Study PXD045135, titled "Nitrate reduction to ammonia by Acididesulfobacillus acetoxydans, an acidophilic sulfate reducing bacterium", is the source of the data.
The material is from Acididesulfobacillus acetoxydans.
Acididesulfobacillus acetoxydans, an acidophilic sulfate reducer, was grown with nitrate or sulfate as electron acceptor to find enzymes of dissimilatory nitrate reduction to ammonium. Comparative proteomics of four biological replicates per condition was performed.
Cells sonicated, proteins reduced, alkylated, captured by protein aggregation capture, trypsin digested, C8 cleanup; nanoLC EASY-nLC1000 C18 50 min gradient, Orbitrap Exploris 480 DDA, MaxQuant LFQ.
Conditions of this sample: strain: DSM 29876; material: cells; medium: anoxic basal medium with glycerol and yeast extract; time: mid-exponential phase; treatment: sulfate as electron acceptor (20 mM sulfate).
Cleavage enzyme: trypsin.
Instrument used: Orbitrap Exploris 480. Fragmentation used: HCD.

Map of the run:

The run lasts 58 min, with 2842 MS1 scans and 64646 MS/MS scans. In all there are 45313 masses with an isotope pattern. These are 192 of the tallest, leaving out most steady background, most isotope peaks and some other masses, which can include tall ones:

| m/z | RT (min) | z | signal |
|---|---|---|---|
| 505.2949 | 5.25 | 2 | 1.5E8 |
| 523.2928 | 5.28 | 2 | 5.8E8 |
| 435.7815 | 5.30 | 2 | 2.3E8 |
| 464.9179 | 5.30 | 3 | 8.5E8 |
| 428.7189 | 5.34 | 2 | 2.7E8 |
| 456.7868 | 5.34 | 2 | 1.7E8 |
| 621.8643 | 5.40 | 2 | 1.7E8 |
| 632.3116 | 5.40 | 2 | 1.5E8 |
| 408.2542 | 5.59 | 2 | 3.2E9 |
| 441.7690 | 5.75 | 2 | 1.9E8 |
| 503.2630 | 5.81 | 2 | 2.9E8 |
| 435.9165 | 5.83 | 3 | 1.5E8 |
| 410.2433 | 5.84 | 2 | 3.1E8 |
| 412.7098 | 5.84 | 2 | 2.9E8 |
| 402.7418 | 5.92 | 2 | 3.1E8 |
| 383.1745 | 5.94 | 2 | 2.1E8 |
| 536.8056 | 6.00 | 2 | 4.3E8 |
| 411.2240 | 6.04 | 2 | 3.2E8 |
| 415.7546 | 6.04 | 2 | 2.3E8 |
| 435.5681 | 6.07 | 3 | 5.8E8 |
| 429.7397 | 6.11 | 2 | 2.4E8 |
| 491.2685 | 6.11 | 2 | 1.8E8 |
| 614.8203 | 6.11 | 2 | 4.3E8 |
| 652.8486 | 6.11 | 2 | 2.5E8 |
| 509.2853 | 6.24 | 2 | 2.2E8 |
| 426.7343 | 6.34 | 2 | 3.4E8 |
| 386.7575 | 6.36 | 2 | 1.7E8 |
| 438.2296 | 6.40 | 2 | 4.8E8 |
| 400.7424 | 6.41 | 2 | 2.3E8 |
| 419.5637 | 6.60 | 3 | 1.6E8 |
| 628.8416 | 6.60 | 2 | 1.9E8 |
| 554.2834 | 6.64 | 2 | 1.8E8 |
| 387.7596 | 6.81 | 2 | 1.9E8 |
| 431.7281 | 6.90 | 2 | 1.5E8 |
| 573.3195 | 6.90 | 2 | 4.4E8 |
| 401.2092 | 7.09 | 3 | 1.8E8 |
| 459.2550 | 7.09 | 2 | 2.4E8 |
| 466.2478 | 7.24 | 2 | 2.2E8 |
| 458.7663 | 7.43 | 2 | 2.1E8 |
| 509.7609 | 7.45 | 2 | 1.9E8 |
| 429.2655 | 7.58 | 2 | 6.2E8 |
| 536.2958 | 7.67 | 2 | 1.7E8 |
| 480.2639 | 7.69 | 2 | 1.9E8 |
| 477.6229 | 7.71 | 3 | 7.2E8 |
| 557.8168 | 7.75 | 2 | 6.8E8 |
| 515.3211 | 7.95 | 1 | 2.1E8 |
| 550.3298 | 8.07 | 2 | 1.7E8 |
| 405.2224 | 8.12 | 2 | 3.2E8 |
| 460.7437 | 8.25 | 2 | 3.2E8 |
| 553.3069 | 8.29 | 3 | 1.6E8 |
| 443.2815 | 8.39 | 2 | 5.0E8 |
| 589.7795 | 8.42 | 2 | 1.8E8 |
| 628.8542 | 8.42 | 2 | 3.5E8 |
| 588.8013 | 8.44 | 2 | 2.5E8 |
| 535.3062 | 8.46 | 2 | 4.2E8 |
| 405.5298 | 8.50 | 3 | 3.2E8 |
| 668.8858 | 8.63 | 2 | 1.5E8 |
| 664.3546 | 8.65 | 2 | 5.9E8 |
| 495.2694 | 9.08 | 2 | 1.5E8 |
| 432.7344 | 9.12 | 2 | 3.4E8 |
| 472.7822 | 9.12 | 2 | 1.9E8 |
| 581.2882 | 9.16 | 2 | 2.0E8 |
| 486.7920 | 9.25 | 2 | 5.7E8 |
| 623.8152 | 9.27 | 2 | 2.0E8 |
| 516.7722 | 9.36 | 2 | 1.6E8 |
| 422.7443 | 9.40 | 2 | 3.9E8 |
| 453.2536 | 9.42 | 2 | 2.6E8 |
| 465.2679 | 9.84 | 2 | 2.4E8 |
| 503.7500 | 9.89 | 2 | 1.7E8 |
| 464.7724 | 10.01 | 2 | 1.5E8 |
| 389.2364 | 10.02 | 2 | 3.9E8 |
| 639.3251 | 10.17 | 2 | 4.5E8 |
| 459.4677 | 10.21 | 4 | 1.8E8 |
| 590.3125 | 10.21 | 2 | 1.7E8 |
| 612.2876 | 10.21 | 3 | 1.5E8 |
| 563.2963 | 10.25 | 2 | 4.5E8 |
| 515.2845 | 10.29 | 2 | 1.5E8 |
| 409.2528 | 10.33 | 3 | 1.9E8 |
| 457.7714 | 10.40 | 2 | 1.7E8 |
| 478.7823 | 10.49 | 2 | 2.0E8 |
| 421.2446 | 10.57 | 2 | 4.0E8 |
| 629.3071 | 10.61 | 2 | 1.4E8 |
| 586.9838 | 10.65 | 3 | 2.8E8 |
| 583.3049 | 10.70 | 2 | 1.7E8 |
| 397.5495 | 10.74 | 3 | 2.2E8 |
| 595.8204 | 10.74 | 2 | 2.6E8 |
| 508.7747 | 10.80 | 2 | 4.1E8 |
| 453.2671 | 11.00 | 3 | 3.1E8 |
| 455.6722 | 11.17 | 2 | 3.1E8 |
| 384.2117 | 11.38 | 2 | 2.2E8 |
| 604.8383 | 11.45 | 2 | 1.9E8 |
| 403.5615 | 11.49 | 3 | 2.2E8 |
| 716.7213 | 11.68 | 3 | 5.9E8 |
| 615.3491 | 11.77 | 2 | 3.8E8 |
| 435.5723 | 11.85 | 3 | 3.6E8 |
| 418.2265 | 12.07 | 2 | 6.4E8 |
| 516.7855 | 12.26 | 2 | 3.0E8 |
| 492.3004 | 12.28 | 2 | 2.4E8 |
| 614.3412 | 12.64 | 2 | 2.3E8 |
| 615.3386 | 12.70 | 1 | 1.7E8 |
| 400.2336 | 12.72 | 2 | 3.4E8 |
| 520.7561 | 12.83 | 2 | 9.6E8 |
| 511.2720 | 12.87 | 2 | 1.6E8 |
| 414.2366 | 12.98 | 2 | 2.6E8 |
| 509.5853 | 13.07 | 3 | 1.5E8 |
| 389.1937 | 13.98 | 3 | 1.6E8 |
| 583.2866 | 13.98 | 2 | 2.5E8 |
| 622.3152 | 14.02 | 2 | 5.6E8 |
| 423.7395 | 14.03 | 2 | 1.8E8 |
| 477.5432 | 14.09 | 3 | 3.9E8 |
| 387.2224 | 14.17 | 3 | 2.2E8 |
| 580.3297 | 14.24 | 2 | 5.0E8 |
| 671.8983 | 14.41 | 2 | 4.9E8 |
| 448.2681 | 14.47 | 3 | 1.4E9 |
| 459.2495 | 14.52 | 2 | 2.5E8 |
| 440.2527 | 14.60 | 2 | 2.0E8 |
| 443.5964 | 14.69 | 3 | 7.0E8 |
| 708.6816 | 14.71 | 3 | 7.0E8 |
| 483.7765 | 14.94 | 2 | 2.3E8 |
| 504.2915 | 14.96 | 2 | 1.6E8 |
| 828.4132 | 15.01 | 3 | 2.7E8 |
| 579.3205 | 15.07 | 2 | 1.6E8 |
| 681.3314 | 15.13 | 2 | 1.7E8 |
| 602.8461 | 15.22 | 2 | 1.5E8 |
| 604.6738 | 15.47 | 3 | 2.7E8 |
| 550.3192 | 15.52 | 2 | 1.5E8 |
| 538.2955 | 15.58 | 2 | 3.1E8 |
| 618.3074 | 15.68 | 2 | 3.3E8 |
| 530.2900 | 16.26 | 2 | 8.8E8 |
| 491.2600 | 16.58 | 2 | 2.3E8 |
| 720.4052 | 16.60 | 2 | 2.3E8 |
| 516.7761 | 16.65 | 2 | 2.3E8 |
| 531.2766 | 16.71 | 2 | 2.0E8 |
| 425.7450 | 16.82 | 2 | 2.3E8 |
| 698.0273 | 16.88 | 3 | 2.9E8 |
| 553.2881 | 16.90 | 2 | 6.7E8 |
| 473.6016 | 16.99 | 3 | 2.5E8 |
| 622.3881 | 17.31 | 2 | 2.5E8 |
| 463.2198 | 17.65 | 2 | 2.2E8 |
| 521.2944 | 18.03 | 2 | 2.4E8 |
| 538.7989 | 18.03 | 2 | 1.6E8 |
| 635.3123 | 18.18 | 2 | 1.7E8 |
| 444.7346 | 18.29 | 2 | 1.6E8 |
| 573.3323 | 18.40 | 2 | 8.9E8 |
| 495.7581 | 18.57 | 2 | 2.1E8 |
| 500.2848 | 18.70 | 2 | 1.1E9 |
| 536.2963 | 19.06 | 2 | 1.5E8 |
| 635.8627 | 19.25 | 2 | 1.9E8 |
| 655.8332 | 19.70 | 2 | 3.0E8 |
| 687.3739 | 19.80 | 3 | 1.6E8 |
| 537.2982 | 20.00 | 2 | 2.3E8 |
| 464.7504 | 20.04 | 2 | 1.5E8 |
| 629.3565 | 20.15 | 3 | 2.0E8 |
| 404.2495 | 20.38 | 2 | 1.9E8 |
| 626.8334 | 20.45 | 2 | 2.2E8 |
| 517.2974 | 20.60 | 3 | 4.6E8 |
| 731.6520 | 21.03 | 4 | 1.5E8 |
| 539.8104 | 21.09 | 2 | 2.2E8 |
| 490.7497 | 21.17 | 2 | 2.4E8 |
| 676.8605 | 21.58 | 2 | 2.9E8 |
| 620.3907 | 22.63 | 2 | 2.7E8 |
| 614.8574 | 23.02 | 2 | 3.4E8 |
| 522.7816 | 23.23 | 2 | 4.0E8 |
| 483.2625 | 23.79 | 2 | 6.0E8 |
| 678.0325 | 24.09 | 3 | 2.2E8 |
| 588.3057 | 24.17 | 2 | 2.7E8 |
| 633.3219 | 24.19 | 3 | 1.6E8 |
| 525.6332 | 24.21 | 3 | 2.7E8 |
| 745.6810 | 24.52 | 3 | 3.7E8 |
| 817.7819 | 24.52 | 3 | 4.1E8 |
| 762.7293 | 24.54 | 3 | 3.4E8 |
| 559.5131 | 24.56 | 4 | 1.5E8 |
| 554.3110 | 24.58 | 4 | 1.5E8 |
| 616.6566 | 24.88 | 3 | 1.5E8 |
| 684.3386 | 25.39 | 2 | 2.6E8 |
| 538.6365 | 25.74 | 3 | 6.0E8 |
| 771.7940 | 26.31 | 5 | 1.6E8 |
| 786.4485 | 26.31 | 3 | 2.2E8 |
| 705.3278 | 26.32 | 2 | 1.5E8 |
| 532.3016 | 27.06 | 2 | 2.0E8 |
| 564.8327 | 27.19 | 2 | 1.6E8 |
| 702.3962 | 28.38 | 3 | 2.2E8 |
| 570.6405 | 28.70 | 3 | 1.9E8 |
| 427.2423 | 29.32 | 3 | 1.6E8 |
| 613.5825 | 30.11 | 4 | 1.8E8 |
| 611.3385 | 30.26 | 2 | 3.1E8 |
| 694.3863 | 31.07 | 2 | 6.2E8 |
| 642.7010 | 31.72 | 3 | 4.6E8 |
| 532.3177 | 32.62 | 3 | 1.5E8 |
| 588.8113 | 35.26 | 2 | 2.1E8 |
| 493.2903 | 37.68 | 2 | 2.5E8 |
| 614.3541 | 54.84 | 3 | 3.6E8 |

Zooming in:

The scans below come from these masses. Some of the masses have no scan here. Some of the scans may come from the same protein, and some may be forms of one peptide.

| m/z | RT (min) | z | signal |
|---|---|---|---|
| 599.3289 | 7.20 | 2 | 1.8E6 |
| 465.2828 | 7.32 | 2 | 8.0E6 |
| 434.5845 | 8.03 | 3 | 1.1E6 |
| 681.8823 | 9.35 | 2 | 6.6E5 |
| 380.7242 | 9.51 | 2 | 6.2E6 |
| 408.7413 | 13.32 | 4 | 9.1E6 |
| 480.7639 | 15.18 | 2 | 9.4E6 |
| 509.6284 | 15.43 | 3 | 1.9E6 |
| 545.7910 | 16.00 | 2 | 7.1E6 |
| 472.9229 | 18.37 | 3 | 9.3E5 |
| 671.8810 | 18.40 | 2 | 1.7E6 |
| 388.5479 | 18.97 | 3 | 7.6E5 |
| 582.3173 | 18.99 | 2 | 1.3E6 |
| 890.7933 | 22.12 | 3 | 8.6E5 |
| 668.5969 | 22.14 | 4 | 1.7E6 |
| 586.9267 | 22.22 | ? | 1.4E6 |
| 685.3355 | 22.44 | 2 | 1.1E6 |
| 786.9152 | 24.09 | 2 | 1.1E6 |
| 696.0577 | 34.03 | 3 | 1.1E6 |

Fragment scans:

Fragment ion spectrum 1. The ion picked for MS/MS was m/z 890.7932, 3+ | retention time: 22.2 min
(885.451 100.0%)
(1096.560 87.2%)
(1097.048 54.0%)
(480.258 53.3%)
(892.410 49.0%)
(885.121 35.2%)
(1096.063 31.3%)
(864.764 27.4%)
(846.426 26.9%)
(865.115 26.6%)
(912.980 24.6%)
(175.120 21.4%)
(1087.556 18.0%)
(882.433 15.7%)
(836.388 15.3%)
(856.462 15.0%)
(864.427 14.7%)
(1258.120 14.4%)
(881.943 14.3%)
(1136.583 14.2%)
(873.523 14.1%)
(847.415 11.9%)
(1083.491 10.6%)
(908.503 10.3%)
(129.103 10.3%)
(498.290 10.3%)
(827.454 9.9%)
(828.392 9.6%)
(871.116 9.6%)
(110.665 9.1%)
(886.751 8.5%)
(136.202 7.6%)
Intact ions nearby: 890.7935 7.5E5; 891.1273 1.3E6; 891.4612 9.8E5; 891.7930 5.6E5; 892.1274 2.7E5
Candidate: RAAAQPLAEANAGSVFRNPPGDYAAR
Confidence: weak
Alternative assignments: n/a
Protein: UDP-N-acetylenolpyruvoylglucosamine reductase (murB, A0A8S0XCW5), if the peptide is right
Assigned peaks: 885.451: prec-NH3+++ isotope, 480.258: y4+, 885.121: prec-NH3+++, 1096.063: b22++, 846.426: y8+, 912.980: b18++, 175.120: y1+, 1087.556: b22-NH3++, 881.943: y17++, 908.503: b9+, 498.290: b5+, 828.392: y8-H2O+

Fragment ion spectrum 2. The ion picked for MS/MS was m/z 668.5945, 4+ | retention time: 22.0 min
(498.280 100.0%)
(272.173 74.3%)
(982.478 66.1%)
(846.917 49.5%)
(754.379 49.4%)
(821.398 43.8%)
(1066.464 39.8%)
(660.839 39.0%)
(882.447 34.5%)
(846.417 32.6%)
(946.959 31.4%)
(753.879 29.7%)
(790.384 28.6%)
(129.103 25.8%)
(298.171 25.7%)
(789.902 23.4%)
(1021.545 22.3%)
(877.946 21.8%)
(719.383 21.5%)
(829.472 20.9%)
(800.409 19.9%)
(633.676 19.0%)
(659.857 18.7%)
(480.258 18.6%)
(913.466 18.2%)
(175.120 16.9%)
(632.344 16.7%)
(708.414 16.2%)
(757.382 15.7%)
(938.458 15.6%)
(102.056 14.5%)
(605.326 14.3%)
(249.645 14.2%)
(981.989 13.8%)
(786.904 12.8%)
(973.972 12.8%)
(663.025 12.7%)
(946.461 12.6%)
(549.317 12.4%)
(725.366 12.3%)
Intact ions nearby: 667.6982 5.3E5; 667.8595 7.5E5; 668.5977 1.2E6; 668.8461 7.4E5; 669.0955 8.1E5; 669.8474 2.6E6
Candidate: RAAAQPLAEAN[Deamidated]AGSVFRNPPGDYAAR
Confidence: weak
Alternative assignments: RAAAQPLAEANAGSVFRN[Deamidated]PPGDYAAR [very weak]
These differ only in where the modification sits.
Protein: UDP-N-acetylenolpyruvoylglucosamine reductase (murB, A0A8S0XCW5), if the peptide is right
Assigned peaks (first sequence): 498.280: b5+, 982.478: y19++, 846.917: y16++, 754.379: y14++ isotope, 882.447: y17++, 846.417: y8+, 946.959: y18++, 753.879: y14++, 298.171: b6++, 480.258: y4+, 913.466: b18++, 175.120: y1+, 708.414: b7+, 102.056: imm(E), 249.645: b5++, 973.972: y19-NH3++, 725.366: y13++

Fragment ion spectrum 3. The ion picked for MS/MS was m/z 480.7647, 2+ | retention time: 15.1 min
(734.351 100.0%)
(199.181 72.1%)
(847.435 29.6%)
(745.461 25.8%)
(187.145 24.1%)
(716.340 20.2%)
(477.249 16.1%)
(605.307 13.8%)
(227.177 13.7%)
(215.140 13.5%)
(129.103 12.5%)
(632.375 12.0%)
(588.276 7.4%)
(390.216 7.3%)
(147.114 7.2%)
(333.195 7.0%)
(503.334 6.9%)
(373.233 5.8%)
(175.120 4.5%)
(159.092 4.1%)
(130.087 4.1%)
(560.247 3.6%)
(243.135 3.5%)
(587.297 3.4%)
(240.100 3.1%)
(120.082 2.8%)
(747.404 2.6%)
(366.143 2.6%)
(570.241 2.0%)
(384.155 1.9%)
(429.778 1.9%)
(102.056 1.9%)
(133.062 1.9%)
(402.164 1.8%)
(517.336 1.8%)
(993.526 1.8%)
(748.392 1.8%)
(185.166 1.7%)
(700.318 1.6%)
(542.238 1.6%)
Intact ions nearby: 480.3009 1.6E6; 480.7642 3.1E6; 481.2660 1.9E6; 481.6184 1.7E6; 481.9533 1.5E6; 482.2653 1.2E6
Candidate: LIEQSGWK
Confidence: very strong
Alternative assignments: n/a
Protein: UDP-N-acetylenolpyruvoylglucosamine reductase (murB, A0A8S0XCW5)
Assigned peaks: 734.351: y6+, 199.181: a2+, 847.435: y7+, 716.340: y6-H2O+, 477.249: y4+, 605.307: y5+, 227.177: b2+, 215.140: int(IE-CO), 129.103: y1-H2O+, 588.276: y5-NH3+, 390.216: y3+, 147.114: y1+, 333.195: y2+, 159.092: imm(W), 130.087: y1-NH3+, 243.135: int(IE), 587.297: y5-H2O+, 102.056: imm(E), 402.164: int(EQSG)

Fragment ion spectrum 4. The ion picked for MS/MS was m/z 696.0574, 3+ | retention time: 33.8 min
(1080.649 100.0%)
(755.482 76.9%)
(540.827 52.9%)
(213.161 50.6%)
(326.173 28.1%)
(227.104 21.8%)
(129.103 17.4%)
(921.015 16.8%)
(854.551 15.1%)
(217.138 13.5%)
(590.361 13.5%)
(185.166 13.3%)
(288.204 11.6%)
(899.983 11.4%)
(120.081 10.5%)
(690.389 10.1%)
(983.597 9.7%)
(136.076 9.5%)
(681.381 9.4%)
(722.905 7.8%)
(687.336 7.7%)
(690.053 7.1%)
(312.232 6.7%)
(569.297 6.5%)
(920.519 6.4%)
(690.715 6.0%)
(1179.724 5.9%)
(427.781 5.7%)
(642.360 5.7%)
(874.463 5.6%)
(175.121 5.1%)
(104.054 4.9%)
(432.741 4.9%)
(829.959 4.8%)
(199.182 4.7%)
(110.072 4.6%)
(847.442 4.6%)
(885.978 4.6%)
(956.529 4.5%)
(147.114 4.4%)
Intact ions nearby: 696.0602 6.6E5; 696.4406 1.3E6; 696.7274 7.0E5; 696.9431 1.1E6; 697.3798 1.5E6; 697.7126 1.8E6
Candidate: TGLRVDLPQLESFGRELR
Confidence: strong
Alternative assignments: n/a
Protein: DNA polymerase I (polA, A0A8S0WPX1)
Assigned peaks: 288.204: y2+, 899.983: b16++, 120.081: imm(F), 690.389: prec-NH3+++, 722.905: y12++, 690.053: prec-H2O+++, 642.360: b6+, 175.121: y1+, 432.741: y7++, 829.959: y14++, 847.442: y7-NH3+, 956.529: b17++
Probably co-isolated: VLVPEVPGLIVTR/2 at m/z 696.44, with 213.161: b2+, 312.232: b3+, 755.482: y7+, 854.551: y8+, 983.597: y9+, 1080.649: y10+, 1179.724: y11+

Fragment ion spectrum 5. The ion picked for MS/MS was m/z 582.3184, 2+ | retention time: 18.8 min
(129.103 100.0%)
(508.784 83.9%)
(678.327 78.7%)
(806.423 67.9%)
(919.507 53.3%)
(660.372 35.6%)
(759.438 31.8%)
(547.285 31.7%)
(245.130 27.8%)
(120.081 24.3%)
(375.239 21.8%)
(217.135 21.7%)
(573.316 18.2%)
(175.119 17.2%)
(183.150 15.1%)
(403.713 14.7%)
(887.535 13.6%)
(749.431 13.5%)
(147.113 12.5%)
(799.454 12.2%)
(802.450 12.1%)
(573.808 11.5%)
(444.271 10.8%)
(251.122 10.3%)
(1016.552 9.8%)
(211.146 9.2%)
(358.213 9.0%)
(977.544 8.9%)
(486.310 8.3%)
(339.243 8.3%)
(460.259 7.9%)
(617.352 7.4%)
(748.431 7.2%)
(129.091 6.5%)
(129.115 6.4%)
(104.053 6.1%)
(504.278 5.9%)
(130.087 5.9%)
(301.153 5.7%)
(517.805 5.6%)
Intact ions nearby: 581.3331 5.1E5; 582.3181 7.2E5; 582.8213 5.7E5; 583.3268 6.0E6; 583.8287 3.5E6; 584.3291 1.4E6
Candidate: FPLKMGDTVR
Confidence: very strong
Alternative assignments: n/a
Protein: Hydantoin utilization protein B (DEACI_1482, A0A8S0W7J1)
Assigned peaks: 508.784: y9++, 678.327: y6+, 806.423: y7+, 919.507: y8+, 547.285: y5+, 245.130: b2+, 120.081: imm(F), 375.239: y3+, 217.135: a2+, 573.316: prec-H2O++, 175.119: y1+, 183.150: int(PL-CO), 403.713: y7++, 573.808: prec-NH3++, 1016.552: y9+, 211.146: int(PL), 358.213: b3+, 486.310: b4+, 339.243: int(PLK), 460.259: y8++, 617.352: b5+, 129.115: imm(R), 104.053: imm(M)

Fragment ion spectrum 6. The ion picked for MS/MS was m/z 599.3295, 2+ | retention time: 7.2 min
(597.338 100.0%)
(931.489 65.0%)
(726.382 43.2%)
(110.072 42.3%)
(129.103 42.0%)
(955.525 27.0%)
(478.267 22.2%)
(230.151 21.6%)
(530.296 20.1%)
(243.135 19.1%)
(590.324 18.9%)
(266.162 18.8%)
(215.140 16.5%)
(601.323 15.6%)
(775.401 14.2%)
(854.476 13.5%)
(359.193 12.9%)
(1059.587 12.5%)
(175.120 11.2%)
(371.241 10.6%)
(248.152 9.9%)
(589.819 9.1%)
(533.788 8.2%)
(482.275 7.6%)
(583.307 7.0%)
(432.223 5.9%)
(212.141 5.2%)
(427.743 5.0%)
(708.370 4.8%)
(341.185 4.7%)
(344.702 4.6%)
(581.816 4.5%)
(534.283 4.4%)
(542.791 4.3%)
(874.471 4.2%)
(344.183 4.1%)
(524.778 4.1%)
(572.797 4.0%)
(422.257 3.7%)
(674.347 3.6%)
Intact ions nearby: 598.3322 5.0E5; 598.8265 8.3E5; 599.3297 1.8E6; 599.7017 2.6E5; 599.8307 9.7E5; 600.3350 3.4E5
Candidate: LETKEPEPVR
Confidence: very strong
Alternative assignments: n/a
Protein: Methylmalonyl-CoA mutase C-terminal domain protein (DEACI_1923, A0A8S0W7Y1)
Assigned peaks: 597.338: y5+, 726.382: y6+, 955.525: y8+, 478.267: y8++, 230.151: int(TK), 243.135: b2+, 590.324: prec-H2O++, 215.140: a2+, 601.323: b5+, 854.476: y7+, 359.193: int(ETK), 175.120: y1+, 371.241: y3+, 533.788: y9-H2O++, 482.275: y4-H2O+, 583.307: b5-H2O+, 212.141: int(TK-H2O), 427.743: y7++, 708.370: y6-H2O+, 341.185: int(ETK-H2O), 542.791: y9++, 344.183: b3+
Probably co-isolated: HKGVTLEGREA/2 at m/z 598.82, with 266.162: b2+, 432.223: y4+, 674.347: y6+, 775.401: y7+, 874.471: y8+, 931.489: y9+, 1059.587: y10+

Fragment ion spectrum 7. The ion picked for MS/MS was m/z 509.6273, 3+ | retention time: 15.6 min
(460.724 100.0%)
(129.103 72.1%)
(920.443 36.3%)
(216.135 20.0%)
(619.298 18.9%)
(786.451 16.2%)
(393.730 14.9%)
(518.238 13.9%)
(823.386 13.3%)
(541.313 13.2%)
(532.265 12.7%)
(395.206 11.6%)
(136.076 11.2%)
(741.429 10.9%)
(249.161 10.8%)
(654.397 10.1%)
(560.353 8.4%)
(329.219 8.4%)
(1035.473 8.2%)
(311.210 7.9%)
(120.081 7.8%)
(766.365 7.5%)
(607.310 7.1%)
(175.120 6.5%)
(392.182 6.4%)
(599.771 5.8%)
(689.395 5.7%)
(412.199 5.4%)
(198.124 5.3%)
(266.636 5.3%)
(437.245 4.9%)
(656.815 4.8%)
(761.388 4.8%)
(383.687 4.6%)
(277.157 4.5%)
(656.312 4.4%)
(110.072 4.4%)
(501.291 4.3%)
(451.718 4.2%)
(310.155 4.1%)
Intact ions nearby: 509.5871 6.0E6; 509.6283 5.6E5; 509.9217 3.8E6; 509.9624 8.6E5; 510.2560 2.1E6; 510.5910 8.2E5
Candidate: RLAAELSPEGLSKR
Confidence: strong
Alternative assignments: n/a
Protein: CoA-substrate-specific enzyme activase domain protein (DEACI_2070, A0A8S0WNM3)
Assigned peaks: 786.451: y7+, 393.730: y7++, 541.313: b5+, 741.429: b7+, 654.397: b6+, 560.353: y5+, 175.120: y1+, 689.395: y6+, 198.124: b4-NH3++, 437.245: y8++
Probably co-isolated: SKLYDPGFSHGYR/3 at m/z 509.59, with 216.135: b2+, 329.219: b3+, 395.206: y3+, 532.265: y4+, 607.310: b5+, 619.298: y5+, 761.388: b7+, 766.365: y6+, 823.386: y7+, 920.443: y8+, 1035.473: y9+

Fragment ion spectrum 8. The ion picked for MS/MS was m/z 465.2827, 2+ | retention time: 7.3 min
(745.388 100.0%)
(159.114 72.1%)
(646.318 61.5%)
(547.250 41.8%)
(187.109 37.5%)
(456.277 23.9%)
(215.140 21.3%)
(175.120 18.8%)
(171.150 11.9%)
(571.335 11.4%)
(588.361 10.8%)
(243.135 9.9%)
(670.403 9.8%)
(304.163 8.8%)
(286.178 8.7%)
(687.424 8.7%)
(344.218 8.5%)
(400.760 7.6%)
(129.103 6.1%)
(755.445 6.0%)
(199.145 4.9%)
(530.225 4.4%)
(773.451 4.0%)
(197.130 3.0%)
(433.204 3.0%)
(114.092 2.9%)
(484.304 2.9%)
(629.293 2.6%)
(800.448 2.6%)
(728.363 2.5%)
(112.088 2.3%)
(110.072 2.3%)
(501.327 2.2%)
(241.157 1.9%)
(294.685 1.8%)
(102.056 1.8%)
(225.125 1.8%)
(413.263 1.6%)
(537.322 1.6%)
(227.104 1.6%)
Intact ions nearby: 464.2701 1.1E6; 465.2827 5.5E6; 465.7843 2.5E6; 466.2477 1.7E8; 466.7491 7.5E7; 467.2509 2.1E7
Candidate: EIVSAVRR
Confidence: very strong
Alternative assignments: n/a
Protein: CoA-substrate-specific enzyme activase domain protein (DEACI_2070, A0A8S0WNM3)
Assigned peaks: 456.277: prec-H2O++, 215.140: a2+, 175.120: y1+, 571.335: y5-NH3+, 588.361: y5+, 243.135: b2+, 670.403: y6-NH3+, 687.424: y6+, 344.218: y6++, 400.760: y7++, 755.445: b7+, 484.304: y4-NH3+, 112.088: imm(R-NH3), 501.327: y4+, 294.685: y5++, 102.056: a1+, 225.125: b2-H2O+, 413.263: y3-NH3+
Probably co-isolated: SVVVNEER/2 at m/z 466.24, with 187.109: b2+, 286.178: b3+, 304.163: y2+, 433.204: y3+, 547.250: y4+, 646.318: y5+, 745.388: y6+

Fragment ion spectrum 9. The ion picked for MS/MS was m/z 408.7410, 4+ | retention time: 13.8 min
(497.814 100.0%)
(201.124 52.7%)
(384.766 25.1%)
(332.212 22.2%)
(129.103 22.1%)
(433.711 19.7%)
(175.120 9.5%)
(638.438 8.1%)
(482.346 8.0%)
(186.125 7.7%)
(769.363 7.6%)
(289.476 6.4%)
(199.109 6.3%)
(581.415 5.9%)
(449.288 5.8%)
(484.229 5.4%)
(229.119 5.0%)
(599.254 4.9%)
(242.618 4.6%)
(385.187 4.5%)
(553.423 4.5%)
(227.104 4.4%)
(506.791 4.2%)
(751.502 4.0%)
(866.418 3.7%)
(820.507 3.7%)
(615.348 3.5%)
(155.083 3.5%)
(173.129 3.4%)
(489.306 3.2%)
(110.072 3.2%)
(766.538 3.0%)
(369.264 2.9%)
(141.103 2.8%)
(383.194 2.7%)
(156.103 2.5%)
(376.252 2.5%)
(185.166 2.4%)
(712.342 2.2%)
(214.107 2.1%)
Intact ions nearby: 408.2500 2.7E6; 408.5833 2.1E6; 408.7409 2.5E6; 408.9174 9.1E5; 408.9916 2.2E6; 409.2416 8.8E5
Candidate: IRVLVGKPGLDGHDR
Confidence: very strong
Alternative assignments: n/a
Protein: Methylmalonyl-CoA mutase C-terminal domain protein (DEACI_1923, A0A8S0W7Y1)
Assigned peaks: 433.711: y8++, 175.120: y1+, 638.438: b6+, 482.346: b4+, 769.363: y7+, 289.476: y8+++, 581.415: b5+, 484.229: y4+, 599.254: y5+, 242.618: y4++, 385.187: y7++, 553.423: a5+, 866.418: y8+, 110.072: imm(H), 766.538: b7+, 369.264: b3+, 383.194: int(PGLD), 712.342: y6+, 214.107: y3++

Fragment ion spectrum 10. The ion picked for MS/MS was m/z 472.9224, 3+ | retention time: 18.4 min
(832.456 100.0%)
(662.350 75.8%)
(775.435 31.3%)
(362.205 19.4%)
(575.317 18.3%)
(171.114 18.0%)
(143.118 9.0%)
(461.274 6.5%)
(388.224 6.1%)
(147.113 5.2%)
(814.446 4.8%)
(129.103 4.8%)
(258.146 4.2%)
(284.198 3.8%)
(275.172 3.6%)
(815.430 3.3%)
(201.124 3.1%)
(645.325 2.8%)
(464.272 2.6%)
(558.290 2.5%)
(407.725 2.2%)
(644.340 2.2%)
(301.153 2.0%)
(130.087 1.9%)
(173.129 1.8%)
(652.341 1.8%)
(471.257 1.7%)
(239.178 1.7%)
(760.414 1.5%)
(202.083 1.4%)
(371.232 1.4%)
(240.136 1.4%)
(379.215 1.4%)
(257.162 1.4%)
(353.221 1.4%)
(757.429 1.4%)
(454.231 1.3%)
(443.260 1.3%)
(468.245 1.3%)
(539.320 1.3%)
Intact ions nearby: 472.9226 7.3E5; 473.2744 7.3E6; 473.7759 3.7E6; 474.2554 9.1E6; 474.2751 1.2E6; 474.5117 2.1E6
Candidate: IAELTEHYSVVR
Confidence: weak
Alternative assignments: n/a
Protein: GTPase Der (der, A0A8S0W3V3), if the peptide is right
Assigned peaks: 652.341: y11++, 760.414: y6+, 257.162: y2-NH3+, 443.260: y4-NH3+

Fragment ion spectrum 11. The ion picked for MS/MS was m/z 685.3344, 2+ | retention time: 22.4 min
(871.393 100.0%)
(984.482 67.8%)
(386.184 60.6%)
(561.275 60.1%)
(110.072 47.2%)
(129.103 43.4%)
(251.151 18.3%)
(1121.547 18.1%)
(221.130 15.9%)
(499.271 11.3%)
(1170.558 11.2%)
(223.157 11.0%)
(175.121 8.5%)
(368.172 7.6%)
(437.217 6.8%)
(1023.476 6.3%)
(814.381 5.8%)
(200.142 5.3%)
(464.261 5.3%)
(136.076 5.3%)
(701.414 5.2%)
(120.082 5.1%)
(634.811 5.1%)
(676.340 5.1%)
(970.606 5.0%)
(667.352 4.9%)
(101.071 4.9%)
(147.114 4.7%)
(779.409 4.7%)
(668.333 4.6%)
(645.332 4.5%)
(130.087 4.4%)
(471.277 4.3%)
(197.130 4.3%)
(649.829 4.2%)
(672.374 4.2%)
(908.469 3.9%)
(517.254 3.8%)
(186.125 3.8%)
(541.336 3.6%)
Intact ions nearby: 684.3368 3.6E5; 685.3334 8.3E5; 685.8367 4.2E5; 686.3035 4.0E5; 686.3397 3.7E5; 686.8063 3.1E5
Candidate: TFHLGEPYSYR
Confidence: very strong
Alternative assignments: n/a
Protein: Uncharacterized protein (DEACI_0322, A0A8S0XZD0)
Assigned peaks: 871.393: y7+, 984.482: y8+, 386.184: b3+, 561.275: y9++, 110.072: imm(H), 251.151: int(HL), 1121.547: y9+, 221.130: a2+, 499.271: b4+, 223.157: int(HL-CO), 175.121: y1+, 368.172: b3-H2O+, 437.217: int(HLGE), 814.381: y6+, 136.076: imm(Y), 120.082: imm(F), 634.811: y10++, 471.277: a4+
Probably co-isolated: AKFDETVDAAFR/2 at m/z 685.34, with 200.142: b2+, 464.261: y4+, 779.409: y7+, 1023.476: y9+, 1170.558: y10+

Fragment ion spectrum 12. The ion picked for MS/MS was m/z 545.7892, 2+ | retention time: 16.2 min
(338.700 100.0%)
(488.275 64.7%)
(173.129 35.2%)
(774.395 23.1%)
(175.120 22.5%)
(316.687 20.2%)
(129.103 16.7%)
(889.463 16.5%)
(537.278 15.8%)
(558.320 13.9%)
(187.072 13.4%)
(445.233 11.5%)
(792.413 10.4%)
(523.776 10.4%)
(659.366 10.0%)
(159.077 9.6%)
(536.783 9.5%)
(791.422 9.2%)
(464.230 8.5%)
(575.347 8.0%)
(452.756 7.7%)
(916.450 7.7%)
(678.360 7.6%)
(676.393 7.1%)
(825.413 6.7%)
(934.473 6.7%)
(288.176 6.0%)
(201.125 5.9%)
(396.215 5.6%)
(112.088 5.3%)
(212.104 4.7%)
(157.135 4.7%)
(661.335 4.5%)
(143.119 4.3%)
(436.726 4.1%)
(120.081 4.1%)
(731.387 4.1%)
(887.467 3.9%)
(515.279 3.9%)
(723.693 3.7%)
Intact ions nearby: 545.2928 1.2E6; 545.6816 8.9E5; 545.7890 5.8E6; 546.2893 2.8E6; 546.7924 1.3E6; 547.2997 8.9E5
Candidate: DAIDTPFRR
Confidence: very strong
Alternative assignments: n/a
Protein: GTPase Der (der, A0A8S0W3V3)
Assigned peaks: 338.700: y5++, 488.275: y8++, 774.395: y6-NH3+, 175.120: y1+, 537.278: prec-NH3++, 558.320: y4-NH3+, 187.072: b2+, 659.366: y5-NH3+, 159.077: a2+, 536.783: prec-H2O++, 791.422: y6+, 575.347: y4+, 452.756: y7++, 916.450: b8+, 676.393: y5+, 288.176: y4++, 396.215: y6++, 112.088: imm(R-NH3), 120.081: imm(F)
Probably co-isolated: TVPNTLSMAR/2 at m/z 545.29, with 201.125: b2+, 464.230: y4+, 678.360: y6+, 792.413: y7+, 889.463: y8+

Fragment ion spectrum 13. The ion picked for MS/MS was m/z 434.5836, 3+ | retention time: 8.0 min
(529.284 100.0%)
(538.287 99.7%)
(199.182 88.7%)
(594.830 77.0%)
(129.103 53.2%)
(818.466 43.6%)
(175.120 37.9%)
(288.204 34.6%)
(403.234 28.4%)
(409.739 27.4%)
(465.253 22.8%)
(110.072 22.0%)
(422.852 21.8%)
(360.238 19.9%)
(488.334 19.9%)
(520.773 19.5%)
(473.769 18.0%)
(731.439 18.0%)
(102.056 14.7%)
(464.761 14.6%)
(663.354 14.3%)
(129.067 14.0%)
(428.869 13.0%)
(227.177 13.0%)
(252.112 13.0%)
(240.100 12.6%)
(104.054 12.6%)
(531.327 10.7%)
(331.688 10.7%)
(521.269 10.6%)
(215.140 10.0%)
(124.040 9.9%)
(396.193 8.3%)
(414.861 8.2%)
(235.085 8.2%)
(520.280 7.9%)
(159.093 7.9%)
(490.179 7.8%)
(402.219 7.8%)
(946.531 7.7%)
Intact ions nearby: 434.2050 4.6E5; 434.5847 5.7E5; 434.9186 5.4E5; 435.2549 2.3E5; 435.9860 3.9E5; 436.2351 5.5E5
Compared with scan 3, this peptide measures about 341.21 Da heavier. Recurring here: scan 3's b2+. Moved by the same mass: scan 3's y1+ to 488.334 (y4+ here), y3+ to 731.439 (y6+ here), y4+ to 818.466 (y7+ here), y5+ to 946.531 (y8+ here).
Candidate: LIEQSGWKGKR
Confidence: very strong
Alternative assignments: n/a
Protein: UDP-N-acetylenolpyruvoylglucosamine reductase (murB, A0A8S0XCW5)
Assigned peaks: 529.284: y9-H2O++, 538.287: y9++, 199.182: a2+, 594.830: y10++, 818.466: y7+, 175.120: y1+, 409.739: y7++, 465.253: y8-NH3++, 360.238: y3+, 488.334: y4+, 473.769: y8++, 731.439: y6+, 102.056: imm(E), 464.761: y8-H2O++, 227.177: b2+, 159.093: imm(W), 946.531: y8+

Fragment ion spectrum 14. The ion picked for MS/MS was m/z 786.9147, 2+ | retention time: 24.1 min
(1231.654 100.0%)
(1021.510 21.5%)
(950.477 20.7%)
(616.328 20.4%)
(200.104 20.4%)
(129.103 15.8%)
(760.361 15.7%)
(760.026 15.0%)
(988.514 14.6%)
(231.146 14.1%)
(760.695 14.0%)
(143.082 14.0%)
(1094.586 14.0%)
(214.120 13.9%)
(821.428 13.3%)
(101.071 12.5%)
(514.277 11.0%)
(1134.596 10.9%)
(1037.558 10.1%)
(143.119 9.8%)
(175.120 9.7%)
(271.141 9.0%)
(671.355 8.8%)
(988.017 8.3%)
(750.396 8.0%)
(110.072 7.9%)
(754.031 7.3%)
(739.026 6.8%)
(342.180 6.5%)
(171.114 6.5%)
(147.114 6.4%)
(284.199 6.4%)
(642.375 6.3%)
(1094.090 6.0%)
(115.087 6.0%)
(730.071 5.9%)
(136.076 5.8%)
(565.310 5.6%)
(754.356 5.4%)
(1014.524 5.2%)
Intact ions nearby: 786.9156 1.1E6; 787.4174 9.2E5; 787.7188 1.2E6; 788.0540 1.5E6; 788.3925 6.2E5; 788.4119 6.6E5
Candidate: AAAQPLAEANAGSVFR
Confidence: very strong
Alternative assignments: n/a
Protein: UDP-N-acetylenolpyruvoylglucosamine reductase (murB, A0A8S0XCW5)
Assigned peaks: 1231.654: y12+, 1021.510: y10+, 950.477: y9+, 616.328: y12++, 200.104: int(AQ), 143.082: b2+, 214.120: b3+, 821.428: y8+, 101.071: imm(Q), 1134.596: y11+, 175.120: y1+, 271.141: int(AAQ), 671.355: y13-H2O++, 750.396: y7+, 342.180: b4+, 115.087: a2+, 565.310: y5+

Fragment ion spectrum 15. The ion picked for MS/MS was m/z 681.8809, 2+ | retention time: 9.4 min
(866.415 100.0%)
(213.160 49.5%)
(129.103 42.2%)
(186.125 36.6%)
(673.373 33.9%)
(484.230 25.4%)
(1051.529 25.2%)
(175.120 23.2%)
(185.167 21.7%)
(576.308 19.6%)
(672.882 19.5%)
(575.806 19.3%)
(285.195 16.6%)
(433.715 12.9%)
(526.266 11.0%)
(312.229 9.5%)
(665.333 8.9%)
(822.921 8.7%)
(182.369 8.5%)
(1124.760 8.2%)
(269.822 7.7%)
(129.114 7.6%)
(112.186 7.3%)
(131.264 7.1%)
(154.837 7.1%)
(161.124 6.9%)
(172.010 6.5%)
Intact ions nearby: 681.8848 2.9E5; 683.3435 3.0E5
Relative to scan 9, this peptide measures about 269.19 Da lighter. The peaks in common include scan 9's y1+, y4+, y8+ and y8++. Moved by the same mass: scan 9's b4+ to 213.160 (b2+ here), b5+ to 312.229 (b3+ here).
Candidate: VLVGKPGLDGHDR
Confidence: strong
Alternative assignments: n/a
Protein: Methylmalonyl-CoA mutase C-terminal domain protein (DEACI_1923, A0A8S0W7Y1)
Assigned peaks: 866.415: y8+, 213.160: b2+, 186.125: int(GK), 673.373: prec-NH3++, 484.230: y4+, 1051.529: y10+, 175.120: y1+, 185.167: a2+, 576.308: y11++ isotope, 672.882: prec-H2O++, 575.806: y11++, 285.195: int(VGK), 433.715: y8++, 526.266: y10++, 312.229: b3+, 129.114: imm(R)

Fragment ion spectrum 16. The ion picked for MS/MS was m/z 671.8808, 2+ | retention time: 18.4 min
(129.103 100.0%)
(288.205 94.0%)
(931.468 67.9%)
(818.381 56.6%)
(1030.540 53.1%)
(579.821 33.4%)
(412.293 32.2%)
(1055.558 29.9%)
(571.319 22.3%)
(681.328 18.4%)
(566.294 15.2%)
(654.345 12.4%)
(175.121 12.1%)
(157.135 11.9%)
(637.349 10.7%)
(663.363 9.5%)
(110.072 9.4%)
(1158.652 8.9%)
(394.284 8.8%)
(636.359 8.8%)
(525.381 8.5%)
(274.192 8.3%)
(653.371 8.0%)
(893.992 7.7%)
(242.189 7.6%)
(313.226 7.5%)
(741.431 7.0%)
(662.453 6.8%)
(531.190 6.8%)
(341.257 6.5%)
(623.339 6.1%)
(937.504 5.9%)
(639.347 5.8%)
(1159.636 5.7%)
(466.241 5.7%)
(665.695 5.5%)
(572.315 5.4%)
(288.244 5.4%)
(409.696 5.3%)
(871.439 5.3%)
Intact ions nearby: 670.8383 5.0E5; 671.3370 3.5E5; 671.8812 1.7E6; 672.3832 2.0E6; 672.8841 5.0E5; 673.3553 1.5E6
Candidate: ALKVLHDYDLR
Confidence: very strong
Alternative assignments: n/a
Protein: DNA polymerase I (polA, A0A8S0WPX1)
Assigned peaks: 288.205: y2+, 931.468: y7+, 818.381: y6+, 1030.540: y8+, 579.821: y9++, 412.293: b4+, 1055.558: b9+, 681.328: y5+, 566.294: y4+, 175.121: y1+, 157.135: a2+, 663.363: prec-NH3++, 110.072: imm(H), 1158.652: y9+, 394.284: b4-H2O+, 636.359: y10++, 525.381: b5+, 242.189: int(LK), 313.226: b3+, 531.190: int(HDYD), 341.257: int(LKV), 466.241: y7++, 409.696: y6++

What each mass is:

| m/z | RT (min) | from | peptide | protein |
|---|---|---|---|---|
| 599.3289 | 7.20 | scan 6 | LETKEPEPVR | Methylmalonyl-CoA mutase C-terminal domain protein (A0A8S0W7Y1) |
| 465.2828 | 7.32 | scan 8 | EIVSAVRR | CoA-substrate-specific enzyme activase domain protein (A0A8S0WNM3) |
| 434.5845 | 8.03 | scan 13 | LIEQSGWKGKR | murB |
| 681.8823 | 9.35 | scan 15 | VLVGKPGLDGHDR | Methylmalonyl-CoA mutase C-terminal domain protein (A0A8S0W7Y1) |
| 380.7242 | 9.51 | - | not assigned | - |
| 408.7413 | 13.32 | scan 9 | IRVLVGKPGLDGHDR | Methylmalonyl-CoA mutase C-terminal domain protein (A0A8S0W7Y1) |
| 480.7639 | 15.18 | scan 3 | LIEQSGWK | murB |
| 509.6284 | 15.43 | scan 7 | RLAAELSPEGLSKR | CoA-substrate-specific enzyme activase domain protein (A0A8S0WNM3) |
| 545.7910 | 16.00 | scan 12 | DAIDTPFRR | der |
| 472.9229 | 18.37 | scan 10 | IAELTEHYSVVR (uncertain) | der, if the peptide is right |
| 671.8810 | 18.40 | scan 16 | ALKVLHDYDLR | polA |
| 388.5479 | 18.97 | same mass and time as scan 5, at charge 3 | FPLKMGDTVR | Hydantoin utilization protein B (A0A8S0W7J1) |
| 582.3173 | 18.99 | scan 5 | FPLKMGDTVR | Hydantoin utilization protein B (A0A8S0W7J1) |
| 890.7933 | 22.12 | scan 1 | RAAAQPLAEANAGSVFRNPPGDYAAR (uncertain) | murB, if the peptide is right |
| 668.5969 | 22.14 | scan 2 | RAAAQPLAEAN[Deamidated]AGSVFRNPPGDYAAR (uncertain) | murB, if the peptide is right |
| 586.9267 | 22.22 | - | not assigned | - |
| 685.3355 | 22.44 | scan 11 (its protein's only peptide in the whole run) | TFHLGEPYSYR | Uncharacterized protein (A0A8S0XZD0) (rests on one peptide) |
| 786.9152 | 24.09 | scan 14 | AAAQPLAEANAGSVFR | murB |
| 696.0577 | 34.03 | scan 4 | TGLRVDLPQLESFGRELR | polA |

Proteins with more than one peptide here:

- Scans 3, 13 and 14: 3 peptides of UDP-N-acetylenolpyruvoylglucosamine reductase (murB, A0A8S0XCW5). These scans cover residues 227-242 and 252-262 of its 320 residues. Scans 1 and 2 may belong here too.
- Scans 4 and 16: 2 peptides of DNA polymerase I (polA, A0A8S0WPX1). These scans cover residues 268-278 and 607-624 of its 991 residues.
- Scans 6, 9 and 15: 3 peptides of Methylmalonyl-CoA mutase C-terminal domain protein (DEACI_1923, A0A8S0W7Y1). These scans cover residues 6-20 and 131-140 of its 144 residues.
- Scans 7 and 8: 2 peptides of CoA-substrate-specific enzyme activase domain protein (DEACI_2070, A0A8S0WNM3). These scans cover residues 800-821 of its 1419 residues.